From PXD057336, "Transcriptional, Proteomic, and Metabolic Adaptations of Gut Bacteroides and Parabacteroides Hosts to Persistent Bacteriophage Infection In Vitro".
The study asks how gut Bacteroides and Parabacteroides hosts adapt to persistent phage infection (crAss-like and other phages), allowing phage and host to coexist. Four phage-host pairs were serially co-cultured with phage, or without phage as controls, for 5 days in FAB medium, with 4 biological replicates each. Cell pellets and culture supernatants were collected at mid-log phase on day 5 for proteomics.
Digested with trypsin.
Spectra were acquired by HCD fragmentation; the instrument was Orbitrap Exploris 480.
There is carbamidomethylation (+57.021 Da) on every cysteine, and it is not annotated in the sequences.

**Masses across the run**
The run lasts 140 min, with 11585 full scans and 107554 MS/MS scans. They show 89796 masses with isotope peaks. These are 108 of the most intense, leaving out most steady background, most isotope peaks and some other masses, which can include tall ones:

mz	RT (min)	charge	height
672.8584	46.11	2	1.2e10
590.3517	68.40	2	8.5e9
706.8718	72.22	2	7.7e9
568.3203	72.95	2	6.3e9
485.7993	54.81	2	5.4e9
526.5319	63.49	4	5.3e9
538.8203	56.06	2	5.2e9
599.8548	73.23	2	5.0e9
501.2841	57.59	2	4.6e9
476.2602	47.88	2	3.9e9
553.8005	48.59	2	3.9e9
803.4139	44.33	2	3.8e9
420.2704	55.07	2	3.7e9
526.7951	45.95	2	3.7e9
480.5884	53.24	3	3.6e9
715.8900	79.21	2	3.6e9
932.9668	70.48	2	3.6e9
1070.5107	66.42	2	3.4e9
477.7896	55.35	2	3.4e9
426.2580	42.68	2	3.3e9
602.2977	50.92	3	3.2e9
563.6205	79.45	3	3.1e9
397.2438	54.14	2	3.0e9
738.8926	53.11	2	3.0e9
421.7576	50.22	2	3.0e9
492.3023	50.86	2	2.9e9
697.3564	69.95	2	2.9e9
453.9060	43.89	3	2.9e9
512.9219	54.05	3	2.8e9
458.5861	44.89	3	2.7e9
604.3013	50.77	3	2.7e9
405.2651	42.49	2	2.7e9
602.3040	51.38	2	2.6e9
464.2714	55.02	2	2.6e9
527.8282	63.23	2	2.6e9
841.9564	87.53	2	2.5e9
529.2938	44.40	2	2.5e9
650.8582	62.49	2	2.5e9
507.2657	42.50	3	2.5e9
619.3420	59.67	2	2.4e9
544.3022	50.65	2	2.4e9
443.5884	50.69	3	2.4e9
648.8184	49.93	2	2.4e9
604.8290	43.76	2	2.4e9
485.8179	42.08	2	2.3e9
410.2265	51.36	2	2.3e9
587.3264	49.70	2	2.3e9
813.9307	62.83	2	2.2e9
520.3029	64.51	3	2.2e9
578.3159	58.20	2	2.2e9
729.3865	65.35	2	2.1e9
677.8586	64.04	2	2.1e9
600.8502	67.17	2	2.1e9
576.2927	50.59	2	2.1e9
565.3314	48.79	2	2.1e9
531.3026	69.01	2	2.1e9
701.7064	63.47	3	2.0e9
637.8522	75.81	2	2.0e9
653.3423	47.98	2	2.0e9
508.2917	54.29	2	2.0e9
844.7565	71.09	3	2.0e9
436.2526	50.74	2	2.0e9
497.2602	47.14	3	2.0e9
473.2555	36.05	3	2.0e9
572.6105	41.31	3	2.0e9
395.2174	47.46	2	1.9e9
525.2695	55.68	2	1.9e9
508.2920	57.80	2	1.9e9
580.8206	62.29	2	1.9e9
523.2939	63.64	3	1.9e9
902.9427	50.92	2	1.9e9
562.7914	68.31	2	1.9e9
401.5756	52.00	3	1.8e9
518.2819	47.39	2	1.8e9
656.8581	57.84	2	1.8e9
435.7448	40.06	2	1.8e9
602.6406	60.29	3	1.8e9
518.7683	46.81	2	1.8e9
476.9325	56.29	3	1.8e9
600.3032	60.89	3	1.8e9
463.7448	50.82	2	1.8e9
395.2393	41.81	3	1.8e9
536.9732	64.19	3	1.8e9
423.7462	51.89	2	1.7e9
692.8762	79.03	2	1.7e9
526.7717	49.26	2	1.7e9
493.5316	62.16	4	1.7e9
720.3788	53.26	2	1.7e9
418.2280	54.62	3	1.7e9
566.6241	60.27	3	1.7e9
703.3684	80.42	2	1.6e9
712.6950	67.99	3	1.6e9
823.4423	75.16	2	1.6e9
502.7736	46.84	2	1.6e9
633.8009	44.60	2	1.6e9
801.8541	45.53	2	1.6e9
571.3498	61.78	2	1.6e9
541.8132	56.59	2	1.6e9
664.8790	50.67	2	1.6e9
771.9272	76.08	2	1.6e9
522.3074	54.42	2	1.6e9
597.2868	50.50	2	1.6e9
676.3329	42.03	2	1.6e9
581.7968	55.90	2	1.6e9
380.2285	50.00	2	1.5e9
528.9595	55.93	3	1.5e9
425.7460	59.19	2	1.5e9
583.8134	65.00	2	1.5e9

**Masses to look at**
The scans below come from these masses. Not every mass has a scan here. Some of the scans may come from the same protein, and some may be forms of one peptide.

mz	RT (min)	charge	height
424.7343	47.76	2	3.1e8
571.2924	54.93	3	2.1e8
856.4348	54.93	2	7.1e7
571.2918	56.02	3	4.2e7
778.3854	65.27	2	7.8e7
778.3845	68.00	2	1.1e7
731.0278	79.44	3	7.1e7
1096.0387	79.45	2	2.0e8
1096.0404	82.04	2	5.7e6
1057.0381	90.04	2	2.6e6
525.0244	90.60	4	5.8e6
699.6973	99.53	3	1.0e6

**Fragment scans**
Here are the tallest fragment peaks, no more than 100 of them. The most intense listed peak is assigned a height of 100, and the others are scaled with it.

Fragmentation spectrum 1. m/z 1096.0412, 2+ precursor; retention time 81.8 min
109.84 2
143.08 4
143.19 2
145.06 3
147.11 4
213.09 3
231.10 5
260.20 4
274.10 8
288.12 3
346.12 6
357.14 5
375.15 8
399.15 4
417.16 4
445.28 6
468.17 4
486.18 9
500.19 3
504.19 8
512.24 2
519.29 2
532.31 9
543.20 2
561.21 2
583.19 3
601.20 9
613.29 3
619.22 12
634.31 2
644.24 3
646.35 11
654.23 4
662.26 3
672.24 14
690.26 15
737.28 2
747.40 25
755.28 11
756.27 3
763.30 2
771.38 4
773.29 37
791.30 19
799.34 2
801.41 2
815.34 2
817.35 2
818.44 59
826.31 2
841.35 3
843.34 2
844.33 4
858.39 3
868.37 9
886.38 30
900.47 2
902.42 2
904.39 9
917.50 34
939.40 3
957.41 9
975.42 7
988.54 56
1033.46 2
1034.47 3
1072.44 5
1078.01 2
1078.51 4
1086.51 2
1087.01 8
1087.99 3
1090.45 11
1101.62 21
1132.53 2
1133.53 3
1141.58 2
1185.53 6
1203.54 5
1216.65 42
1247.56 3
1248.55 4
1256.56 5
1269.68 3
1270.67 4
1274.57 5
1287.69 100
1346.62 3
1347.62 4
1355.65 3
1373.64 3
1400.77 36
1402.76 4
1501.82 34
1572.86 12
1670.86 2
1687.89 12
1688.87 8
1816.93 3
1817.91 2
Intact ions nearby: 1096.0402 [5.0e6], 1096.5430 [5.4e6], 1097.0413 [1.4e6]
Peptide: SGETEDATIADIAVATNSGQIK, probability 99%
Protein: Enolase (eno, A0A139LVL8, Bacteroides intestinalis)
Ions assigned: 147.11 (y1+), 260.20 (y2+), 445.28 (y4+), 532.31 (y5+), 646.35 (y6+), 747.40 (y7+), 818.44 (y8+), 917.50 (y9+), 988.54 (y10+), 1101.62 (y11+), 1216.65 (y12+), 1287.69 (y13+), 1400.77 (y14+), 1501.82 (y15+), 1572.86 (y16+), 1687.89 (y17+), 1816.93 (y18+), 145.06 (b2+), 274.10 (b3+), 375.15 (b4+), 504.19 (b5+), 619.22 (b6+), 690.26 (b7+), 791.30 (b8+), 904.39 (b9+), 975.42 (b10+), 1090.45 (b11+), 1203.54 (b12+), 1274.57 (b13+), 1373.64 (b14+), 801.41 (y8-NH3+), 900.47 (y9-NH3+), 1269.68 (y13-H2O+), 1270.67 (y13-NH3+), 1670.86 (y17-NH3+), 357.14 (b4-H2O+), 486.18 (b5-H2O+), 601.20 (b6-H2O+), 672.24 (b7-H2O+), 773.29 (b8-H2O+), 886.38 (b9-H2O+), 957.41 (b10-H2O+), 1072.44 (b11-H2O+), 1185.53 (b12-H2O+), 1256.56 (b13-H2O+), 662.26 (a7+), 213.09 (int(ET-H2O)), 231.10 (int(ET)), 288.12 (int(GET)), 346.12 (int(TED)), 417.16 (int(GETE))
Probable co-eluting peptide: DVDENGNVVDVMMHDTSVGR/2 at m/z 1094.99, with 519.29 (y5+), 634.31 (y6+), 771.38 (y7+), 902.42 (y8+), 1033.46 (y9+), 1132.53 (y10+), 1247.56 (y11+), 1346.62 (y12+)

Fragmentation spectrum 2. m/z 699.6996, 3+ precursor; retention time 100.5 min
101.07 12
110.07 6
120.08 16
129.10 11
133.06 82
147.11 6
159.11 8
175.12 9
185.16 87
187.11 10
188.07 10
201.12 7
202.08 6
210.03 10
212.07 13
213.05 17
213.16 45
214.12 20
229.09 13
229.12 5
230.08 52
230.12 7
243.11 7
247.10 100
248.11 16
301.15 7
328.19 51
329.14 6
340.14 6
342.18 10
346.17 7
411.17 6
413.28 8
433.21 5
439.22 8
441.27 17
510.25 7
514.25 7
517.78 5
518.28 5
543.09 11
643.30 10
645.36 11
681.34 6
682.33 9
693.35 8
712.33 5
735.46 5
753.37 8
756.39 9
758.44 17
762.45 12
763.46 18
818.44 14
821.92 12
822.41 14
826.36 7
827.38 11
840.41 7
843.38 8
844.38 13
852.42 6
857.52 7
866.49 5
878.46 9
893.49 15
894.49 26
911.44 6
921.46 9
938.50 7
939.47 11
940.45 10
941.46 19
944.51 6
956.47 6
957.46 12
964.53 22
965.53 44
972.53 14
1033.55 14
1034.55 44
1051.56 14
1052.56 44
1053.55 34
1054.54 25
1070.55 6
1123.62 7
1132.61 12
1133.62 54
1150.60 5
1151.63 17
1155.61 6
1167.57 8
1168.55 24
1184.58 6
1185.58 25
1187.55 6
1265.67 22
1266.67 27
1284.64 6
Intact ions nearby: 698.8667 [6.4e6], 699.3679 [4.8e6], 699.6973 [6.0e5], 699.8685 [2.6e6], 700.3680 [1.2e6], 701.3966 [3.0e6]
Peptide: VNQIGSLTETLNAIEMAHR, probability 90%
Protein: Enolase (eno, A0A139LVL8, Bacteroides intestinalis)
Ions assigned: 175.12 (y1+), 514.25 (y4+), 643.30 (y5+), 756.39 (y6+), 941.46 (y8+), 1054.54 (y9+), 1155.61 (y10+), 1284.64 (y11+), 693.35 (y12++), 821.92 (y15++), 878.46 (y16++), 214.12 (b2+), 342.18 (b3+), 101.07 (immonium Q), 110.07 (immonium H), 822.41 (y15++ M+1)
Probable co-eluting peptide: VLDLIAHMASVNN/2 at m/z 698.87, with 133.06 (y1+), 213.16 (b2+), 247.10 (y2+), 328.19 (b3+), 346.17 (y3+), 433.21 (y4+), 441.27 (b4+), 762.45 (b7+), 843.38 (y8+), 893.49 (b8+), 964.53 (b9+), 1051.56 (b10+), 1184.58 (y11+)

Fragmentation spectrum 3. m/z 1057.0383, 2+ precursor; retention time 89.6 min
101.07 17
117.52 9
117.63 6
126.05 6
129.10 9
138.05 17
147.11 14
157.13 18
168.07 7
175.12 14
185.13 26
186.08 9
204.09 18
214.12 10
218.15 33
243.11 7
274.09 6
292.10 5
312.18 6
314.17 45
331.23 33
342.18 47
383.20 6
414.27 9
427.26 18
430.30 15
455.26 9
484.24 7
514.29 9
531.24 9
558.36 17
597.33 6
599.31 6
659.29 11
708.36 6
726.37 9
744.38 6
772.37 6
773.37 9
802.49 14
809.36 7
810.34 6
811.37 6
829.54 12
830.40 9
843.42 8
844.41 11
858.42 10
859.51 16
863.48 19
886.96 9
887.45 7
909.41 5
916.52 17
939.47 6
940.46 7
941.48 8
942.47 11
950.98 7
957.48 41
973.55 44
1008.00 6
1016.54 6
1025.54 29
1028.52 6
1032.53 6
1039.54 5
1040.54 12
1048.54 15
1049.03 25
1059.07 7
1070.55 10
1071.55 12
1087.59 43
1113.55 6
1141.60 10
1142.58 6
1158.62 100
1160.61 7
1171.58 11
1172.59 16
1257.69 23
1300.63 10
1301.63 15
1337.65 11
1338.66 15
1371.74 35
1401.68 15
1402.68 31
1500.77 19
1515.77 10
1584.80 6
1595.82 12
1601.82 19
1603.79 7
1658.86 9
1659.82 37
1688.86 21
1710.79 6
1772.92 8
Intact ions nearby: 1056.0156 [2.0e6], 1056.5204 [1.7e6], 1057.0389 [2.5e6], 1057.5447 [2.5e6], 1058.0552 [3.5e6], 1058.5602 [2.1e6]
Compared with scan 2, the neutral mass is about 15.99 Da heavier. Recurring here: scan 2's b2+, b3+ and y1+. Moved by the same mass: that scan's y5+ to 659.29, y6+ to 772.37, y10+ to 1171.58, y11+ to 1300.63.
Peptide: VNQIGSLTETLNAIEM[+15.9949]AHR, probability 99%
Protein: Enolase (eno, A0A139LVL8, Bacteroides intestinalis)
Ions assigned: 175.12 (y1+), 659.29 (y5+), 772.37 (y6+), 843.42 (y7+), 1070.55 (y9+), 1171.58 (y10+), 1300.63 (y11+), 1401.68 (y12+), 214.12 (b2+), 342.18 (b3+), 455.26 (b4+), 599.31 (b6+), 942.47 (b9+), 941.48 (y17-H2O++), 101.07 (immonium Q), 1071.55 (y9+ M+1), 1301.63 (y11+ M+1)

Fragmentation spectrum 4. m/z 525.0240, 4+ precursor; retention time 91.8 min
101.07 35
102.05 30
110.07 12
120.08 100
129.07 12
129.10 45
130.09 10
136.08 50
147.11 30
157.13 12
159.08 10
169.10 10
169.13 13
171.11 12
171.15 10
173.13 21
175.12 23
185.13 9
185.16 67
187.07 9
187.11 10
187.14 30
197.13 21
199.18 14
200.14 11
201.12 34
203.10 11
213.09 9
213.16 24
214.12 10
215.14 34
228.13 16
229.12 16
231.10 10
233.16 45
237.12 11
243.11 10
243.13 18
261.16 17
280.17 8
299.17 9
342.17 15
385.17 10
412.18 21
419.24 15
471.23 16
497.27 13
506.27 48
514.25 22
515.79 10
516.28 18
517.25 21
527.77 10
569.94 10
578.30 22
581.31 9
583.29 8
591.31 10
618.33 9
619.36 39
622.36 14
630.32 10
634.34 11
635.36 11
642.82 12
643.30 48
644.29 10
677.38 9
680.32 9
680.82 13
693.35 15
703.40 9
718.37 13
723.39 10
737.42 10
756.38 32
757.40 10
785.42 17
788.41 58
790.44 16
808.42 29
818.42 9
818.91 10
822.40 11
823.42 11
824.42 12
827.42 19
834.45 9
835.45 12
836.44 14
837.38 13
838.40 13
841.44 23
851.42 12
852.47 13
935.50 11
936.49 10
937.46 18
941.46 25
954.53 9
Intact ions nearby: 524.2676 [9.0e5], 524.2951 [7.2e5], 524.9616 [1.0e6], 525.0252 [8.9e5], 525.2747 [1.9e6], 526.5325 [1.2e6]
The same neutral mass as scan 2, in a different charge state, but 9 min earlier. The peaks in common include that scan's b2+, b3+, y1+, y4+, y5+, y6+ and y8+.
Peptide: VNQIGSLTETLNAIEMAHR, probability 99%
Protein: Enolase (eno, A0A139LVL8, Bacteroides intestinalis)
Ions assigned: 175.12 (y1+), 514.25 (y4+), 643.30 (y5+), 756.38 (y6+), 827.42 (y7+), 941.46 (y8+), 471.23 (y8++), 527.77 (y9++), 578.30 (y10++), 642.82 (y11++), 214.12 (b2+), 342.17 (b3+), 581.31 (b6-H2O+), 101.07 (immonium Q), 102.05 (immonium E), 110.07 (immonium H)

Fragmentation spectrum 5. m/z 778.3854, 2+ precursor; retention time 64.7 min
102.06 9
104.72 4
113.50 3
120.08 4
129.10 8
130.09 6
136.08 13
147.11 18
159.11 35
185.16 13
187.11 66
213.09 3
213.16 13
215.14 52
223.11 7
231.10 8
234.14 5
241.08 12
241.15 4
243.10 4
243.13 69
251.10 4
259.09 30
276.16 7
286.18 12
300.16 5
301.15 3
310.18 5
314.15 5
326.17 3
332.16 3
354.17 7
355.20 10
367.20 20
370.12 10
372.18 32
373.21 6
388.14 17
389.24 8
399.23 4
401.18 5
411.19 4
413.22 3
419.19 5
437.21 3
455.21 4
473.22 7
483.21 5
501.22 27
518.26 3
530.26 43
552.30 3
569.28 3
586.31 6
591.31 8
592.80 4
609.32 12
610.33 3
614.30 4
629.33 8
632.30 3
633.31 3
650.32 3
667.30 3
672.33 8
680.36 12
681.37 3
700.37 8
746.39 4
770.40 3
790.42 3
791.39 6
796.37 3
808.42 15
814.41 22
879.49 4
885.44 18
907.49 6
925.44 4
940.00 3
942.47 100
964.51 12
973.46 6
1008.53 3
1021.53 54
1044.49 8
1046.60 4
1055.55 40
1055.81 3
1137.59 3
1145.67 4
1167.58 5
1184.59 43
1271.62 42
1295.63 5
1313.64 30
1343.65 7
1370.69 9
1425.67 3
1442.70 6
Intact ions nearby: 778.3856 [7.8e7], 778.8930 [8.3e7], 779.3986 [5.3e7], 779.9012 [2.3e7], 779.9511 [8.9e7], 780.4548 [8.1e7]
Peptide: IEEELGANAVYGYK, probability 99%
Protein: Enolase (eno, A0A139LVL8, Bacteroides intestinalis)
Ions assigned: 147.11 (y1+), 310.18 (y2+), 367.20 (y3+), 530.26 (y4+), 629.33 (y5+), 700.37 (y6+), 814.41 (y7+), 885.44 (y8+), 942.47 (y9+), 1055.55 (y10+), 1184.59 (y11+), 592.80 (y11++), 1313.64 (y12+), 243.13 (b2+), 372.18 (b3+), 501.22 (b4+), 614.30 (b5+), 129.10 (y1-H2O+), 130.09 (y1-NH3+), 925.44 (y9-NH3+), 1295.63 (y12-H2O+), 354.17 (b3-H2O+), 483.21 (b4-H2O+), 215.14 (a2+), 473.22 (a4+), 586.31 (a5+), 231.10 (int(EE-CO)), 241.08 (int(EE-H2O)), 259.09 (int(EE)), 300.16 (int(ELG)), 314.15 (int(GANA)), 370.12 (int(EEE-H2O)), 388.14 (int(EEE)), 102.06 (immonium E), 136.08 (immonium Y)

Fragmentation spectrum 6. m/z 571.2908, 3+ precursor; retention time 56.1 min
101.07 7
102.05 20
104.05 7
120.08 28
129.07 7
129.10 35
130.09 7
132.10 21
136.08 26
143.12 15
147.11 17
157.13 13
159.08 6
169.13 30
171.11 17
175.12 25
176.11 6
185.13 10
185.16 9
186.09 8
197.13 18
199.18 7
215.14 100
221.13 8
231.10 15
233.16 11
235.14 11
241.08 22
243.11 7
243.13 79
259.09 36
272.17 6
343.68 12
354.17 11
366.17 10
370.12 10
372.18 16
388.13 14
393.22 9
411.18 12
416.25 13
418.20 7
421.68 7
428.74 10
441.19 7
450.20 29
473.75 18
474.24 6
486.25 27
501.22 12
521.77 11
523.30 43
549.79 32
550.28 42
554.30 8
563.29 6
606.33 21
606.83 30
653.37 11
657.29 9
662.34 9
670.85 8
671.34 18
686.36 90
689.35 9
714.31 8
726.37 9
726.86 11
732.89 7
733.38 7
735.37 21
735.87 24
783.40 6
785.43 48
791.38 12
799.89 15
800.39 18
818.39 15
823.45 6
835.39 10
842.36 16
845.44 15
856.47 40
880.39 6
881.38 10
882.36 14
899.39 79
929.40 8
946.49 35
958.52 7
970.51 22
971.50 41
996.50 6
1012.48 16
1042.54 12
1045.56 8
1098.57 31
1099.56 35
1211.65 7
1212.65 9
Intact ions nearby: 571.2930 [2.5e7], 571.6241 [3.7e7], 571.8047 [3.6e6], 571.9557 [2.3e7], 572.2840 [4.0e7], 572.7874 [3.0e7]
Relative to scan 5, the neutral mass is about 156.09 Da heavier. Recurring here: scan 5's b2+, b3+ and b4+. Shifted by that mass: that scan's y3+ to 523.30 (y4+ here), y4+ to 686.36 (y5+ here), y5+ to 785.43 (y6+ here), y6+ to 856.47 (y7+ here), y7+ to 970.51 (y8+ here).
Peptide: IEEELGANAVYGYKR, probability 99%
Protein: Enolase (eno, A0A139LVL8, Bacteroides intestinalis)
Ions assigned: 175.12 (y1+), 523.30 (y4+), 686.36 (y5+), 343.68 (y5++), 785.43 (y6+), 393.22 (y6++), 856.47 (y7+), 428.74 (y7++), 970.51 (y8+), 1098.57 (y10+), 549.79 (y10++), 1211.65 (y11+), 606.33 (y11++), 670.85 (y12++), 735.37 (y13++), 799.89 (y14++), 243.13 (b2+), 372.18 (b3+), 501.22 (b4+), 662.34 (y12-NH3++), 726.37 (y13-H2O++), 726.86 (y13-NH3++), 791.38 (y14-NH3++), 354.17 (b3-H2O+), 215.14 (a2+), 370.12 (int(EEE-H2O)), 388.13 (int(EEE)), 102.05 (immonium E), 136.08 (immonium Y), 550.28 (y10++ M+1), 606.83 (y11++ M+1), 735.87 (y13++ M+1), 800.39 (y14++ M+1), 1212.65 (y11+ M+1)

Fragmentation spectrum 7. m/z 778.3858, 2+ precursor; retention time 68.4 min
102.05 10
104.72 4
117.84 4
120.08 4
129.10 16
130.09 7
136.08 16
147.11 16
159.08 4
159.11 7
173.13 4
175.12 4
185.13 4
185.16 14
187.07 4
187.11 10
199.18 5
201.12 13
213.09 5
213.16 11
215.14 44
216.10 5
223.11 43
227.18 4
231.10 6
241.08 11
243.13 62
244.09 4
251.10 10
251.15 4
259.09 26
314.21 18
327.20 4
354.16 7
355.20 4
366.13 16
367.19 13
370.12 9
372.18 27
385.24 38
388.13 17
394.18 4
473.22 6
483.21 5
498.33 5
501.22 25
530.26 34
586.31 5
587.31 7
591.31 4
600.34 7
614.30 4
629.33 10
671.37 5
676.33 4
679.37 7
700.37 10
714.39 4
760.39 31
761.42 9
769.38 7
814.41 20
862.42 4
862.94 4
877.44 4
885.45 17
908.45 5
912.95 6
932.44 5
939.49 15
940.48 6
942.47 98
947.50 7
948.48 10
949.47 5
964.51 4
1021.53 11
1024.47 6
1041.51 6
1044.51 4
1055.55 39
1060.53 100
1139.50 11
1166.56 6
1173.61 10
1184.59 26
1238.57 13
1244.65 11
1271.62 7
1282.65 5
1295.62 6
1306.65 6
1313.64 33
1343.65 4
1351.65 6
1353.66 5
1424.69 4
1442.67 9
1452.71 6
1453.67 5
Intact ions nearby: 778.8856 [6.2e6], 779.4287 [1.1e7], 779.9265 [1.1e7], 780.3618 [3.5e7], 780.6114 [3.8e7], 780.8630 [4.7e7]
The same precursor as scan 5, but 4 min later. Recurring here: scan 5's y5+, y6+, y7+, y8+, y9+, y10+, y11+ and y12+.
Peptide: IEEELGANAVYGYK, probability 99%
Protein: Enolase (eno, A0A139LVL8, Bacteroides intestinalis)
Ions assigned: 147.11 (y1+), 530.26 (y4+), 629.33 (y5+), 700.37 (y6+), 814.41 (y7+), 885.45 (y8+), 942.47 (y9+), 1055.55 (y10+), 1184.59 (y11+), 1313.64 (y12+), 1442.67 (y13+), 243.13 (b2+), 372.18 (b3+), 501.22 (b4+), 614.30 (b5+), 129.10 (y1-H2O+), 130.09 (y1-NH3+), 1295.62 (y12-H2O+), 354.16 (b3-H2O+), 483.21 (b4-H2O+), 215.14 (a2+), 473.22 (a4+), 586.31 (a5+), 769.38 (precursor-H2O++), 231.10 (int(EE-CO)), 241.08 (int(EE-H2O)), 259.09 (int(EE)), 370.12 (int(EEE-H2O)), 388.13 (int(EEE)), 102.05 (immonium E), 136.08 (immonium Y)

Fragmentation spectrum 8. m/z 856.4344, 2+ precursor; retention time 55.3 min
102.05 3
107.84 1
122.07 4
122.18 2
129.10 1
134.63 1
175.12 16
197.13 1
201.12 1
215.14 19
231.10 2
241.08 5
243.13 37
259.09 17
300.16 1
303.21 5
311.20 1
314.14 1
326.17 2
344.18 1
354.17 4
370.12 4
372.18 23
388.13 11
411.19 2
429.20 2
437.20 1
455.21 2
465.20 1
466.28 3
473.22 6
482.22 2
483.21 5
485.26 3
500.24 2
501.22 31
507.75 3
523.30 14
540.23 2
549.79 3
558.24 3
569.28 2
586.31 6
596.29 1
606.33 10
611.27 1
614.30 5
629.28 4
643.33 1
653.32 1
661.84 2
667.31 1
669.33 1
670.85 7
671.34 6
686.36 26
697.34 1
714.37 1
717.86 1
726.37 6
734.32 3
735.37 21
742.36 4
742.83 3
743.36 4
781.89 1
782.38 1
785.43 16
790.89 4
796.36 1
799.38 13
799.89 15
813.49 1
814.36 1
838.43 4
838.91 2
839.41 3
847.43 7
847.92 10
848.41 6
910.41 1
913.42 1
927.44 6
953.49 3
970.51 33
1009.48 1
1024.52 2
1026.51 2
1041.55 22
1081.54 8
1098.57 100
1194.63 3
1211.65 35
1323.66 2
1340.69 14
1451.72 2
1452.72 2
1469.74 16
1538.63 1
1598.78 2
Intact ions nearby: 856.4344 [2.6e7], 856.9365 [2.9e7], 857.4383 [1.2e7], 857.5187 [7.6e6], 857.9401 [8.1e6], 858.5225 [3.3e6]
The same neutral mass as scan 6, at another charge. Recurring here: that scan's y8+, y10+, y10++, y11+, y11++, y12++, y13++ and y14++.
Peptide: IEEELGANAVYGYKR, probability 99%
Protein: Enolase (eno, A0A139LVL8, Bacteroides intestinalis)
Ions assigned: 175.12 (y1+), 303.21 (y2+), 466.28 (y3+), 523.30 (y4+), 686.36 (y5+), 785.43 (y6+), 970.51 (y8+), 1041.55 (y9+), 1098.57 (y10+), 549.79 (y10++), 1211.65 (y11+), 606.33 (y11++), 1340.69 (y12+), 670.85 (y12++), 1469.74 (y13+), 735.37 (y13++), 1598.78 (y14+), 799.89 (y14++), 243.13 (b2+), 372.18 (b3+), 501.22 (b4+), 614.30 (b5+), 742.36 (b7+), 927.44 (b9+), 1026.51 (b10+), 669.33 (y5-NH3+), 953.49 (y8-NH3+), 1024.52 (y9-NH3+), 1081.54 (y10-NH3+), 1194.63 (y11-NH3+), 1323.66 (y12-NH3+), 661.84 (y12-H2O++), 1451.72 (y13-H2O+), 1452.72 (y13-NH3+), 726.37 (y13-H2O++), 790.89 (y14-H2O++), 354.17 (b3-H2O+), 483.21 (b4-H2O+), 596.29 (b5-H2O+), 653.32 (b6-H2O+), 910.41 (b9-NH3+), 1009.48 (b10-NH3+), 215.14 (a2+), 344.18 (a3+), 473.22 (a4+), 586.31 (a5+), 847.43 (precursor-H2O++), 847.92 (precursor-NH3++), 231.10 (int(EE-CO)), 241.08 (int(EE-H2O)), 259.09 (int(EE)), 300.16 (int(ELG)), 314.14 (int(GANA)), 370.12 (int(EEE-H2O)), 388.13 (int(EEE)), 429.20 (int(EELG)), 102.05 (immonium E)

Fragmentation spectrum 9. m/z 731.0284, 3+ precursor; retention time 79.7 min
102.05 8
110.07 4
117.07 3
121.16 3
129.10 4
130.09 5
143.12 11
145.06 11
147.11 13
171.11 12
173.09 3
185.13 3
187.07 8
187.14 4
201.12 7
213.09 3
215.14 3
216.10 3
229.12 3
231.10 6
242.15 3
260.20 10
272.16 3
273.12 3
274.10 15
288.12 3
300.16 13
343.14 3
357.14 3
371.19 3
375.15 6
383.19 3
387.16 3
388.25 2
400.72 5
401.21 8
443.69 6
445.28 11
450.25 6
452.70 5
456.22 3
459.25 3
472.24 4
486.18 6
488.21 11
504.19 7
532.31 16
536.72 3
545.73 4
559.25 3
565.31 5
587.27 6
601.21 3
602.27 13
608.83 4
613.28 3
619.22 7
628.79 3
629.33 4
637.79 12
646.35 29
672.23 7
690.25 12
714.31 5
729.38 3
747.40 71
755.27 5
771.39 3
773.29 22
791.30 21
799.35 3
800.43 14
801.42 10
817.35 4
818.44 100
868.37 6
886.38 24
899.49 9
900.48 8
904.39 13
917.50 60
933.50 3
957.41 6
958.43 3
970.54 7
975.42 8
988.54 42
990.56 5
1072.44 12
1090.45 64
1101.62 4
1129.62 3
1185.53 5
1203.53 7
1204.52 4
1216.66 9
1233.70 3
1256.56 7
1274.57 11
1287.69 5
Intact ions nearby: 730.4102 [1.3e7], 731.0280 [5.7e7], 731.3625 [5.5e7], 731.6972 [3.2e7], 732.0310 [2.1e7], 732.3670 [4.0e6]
The same neutral mass as scan 1, at another charge, but 2 min earlier. Shared peaks include scan 1's y6+, y7+, y8+, y9+, y10+, y11+, y12+ and y13+.
Peptide: SGETEDATIADIAVATNSGQIK, probability 99%
Protein: Enolase (eno, A0A139LVL8, Bacteroides intestinalis)
Ions assigned: 147.11 (y1+), 260.20 (y2+), 388.25 (y3+), 445.28 (y4+), 532.31 (y5+), 646.35 (y6+), 747.40 (y7+), 818.44 (y8+), 917.50 (y9+), 459.25 (y9++), 988.54 (y10+), 1101.62 (y11+), 1216.66 (y12+), 608.83 (y12++), 1287.69 (y13+), 145.06 (b2+), 274.10 (b3+), 375.15 (b4+), 504.19 (b5+), 619.22 (b6+), 690.25 (b7+), 791.30 (b8+), 904.39 (b9+), 975.42 (b10+), 1090.45 (b11+), 1203.53 (b12+), 1274.57 (b13+), 129.10 (y1-H2O+), 130.09 (y1-NH3+), 629.33 (y6-NH3+), 800.43 (y8-H2O+), 400.72 (y8-H2O++), 401.21 (y8-NH3++), 899.49 (y9-H2O+), 900.48 (y9-NH3+), 450.25 (y9-H2O++), 970.54 (y10-H2O+), 357.14 (b4-H2O+), 486.18 (b5-H2O+), 601.21 (b6-H2O+), 773.29 (b8-H2O+), 886.38 (b9-H2O+), 957.41 (b10-H2O+), 1072.44 (b11-H2O+), 1185.53 (b12-H2O+), 1256.56 (b13-H2O+), 117.07 (a2+), 143.12 (int(AV-CO)), 171.11 (int(AV)), 173.09 (int(AT)), 185.13 (int(IA)), 187.07 (int(GE)), 187.14 (int(TI-CO)), 201.12 (int(DI-CO)), 213.09 (int(ET-H2O)), 215.14 (int(TI)), 216.10 (int(TN)), 229.12 (int(DI)), 231.10 (int(ET)), 242.15 (int(QI)), 272.16 (int(VAT)), 273.12 (int(SGQ)), 288.12 (int(GET)), 300.16 (int(IAD)), 371.19 (int(ADIA)), 102.05 (immonium E)

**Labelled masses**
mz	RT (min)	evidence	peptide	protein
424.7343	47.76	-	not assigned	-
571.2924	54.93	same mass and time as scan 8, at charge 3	IEEELGANAVYGYKR	eno
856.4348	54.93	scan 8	IEEELGANAVYGYKR	eno
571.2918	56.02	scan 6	IEEELGANAVYGYKR	eno
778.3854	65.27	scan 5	IEEELGANAVYGYK	eno
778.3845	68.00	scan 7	IEEELGANAVYGYK	eno
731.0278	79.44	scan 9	SGETEDATIADIAVATNSGQIK	eno
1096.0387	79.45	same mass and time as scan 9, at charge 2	SGETEDATIADIAVATNSGQIK	eno
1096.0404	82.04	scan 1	SGETEDATIADIAVATNSGQIK	eno
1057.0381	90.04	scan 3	VNQIGSLTETLNAIEM[+15.9949]AHR	eno
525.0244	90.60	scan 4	VNQIGSLTETLNAIEMAHR	eno
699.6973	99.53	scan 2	VNQIGSLTETLNAIEMAHR	eno

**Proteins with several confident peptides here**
- Scans 1, 2, 3, 4, 5, 6, 7, 8 and 9: 4 peptides of Enolase (eno, A0A139LVL8, Bacteroides intestinalis). These scans cover residues 341-359, 370-391 and 410-424 of its 426 residues.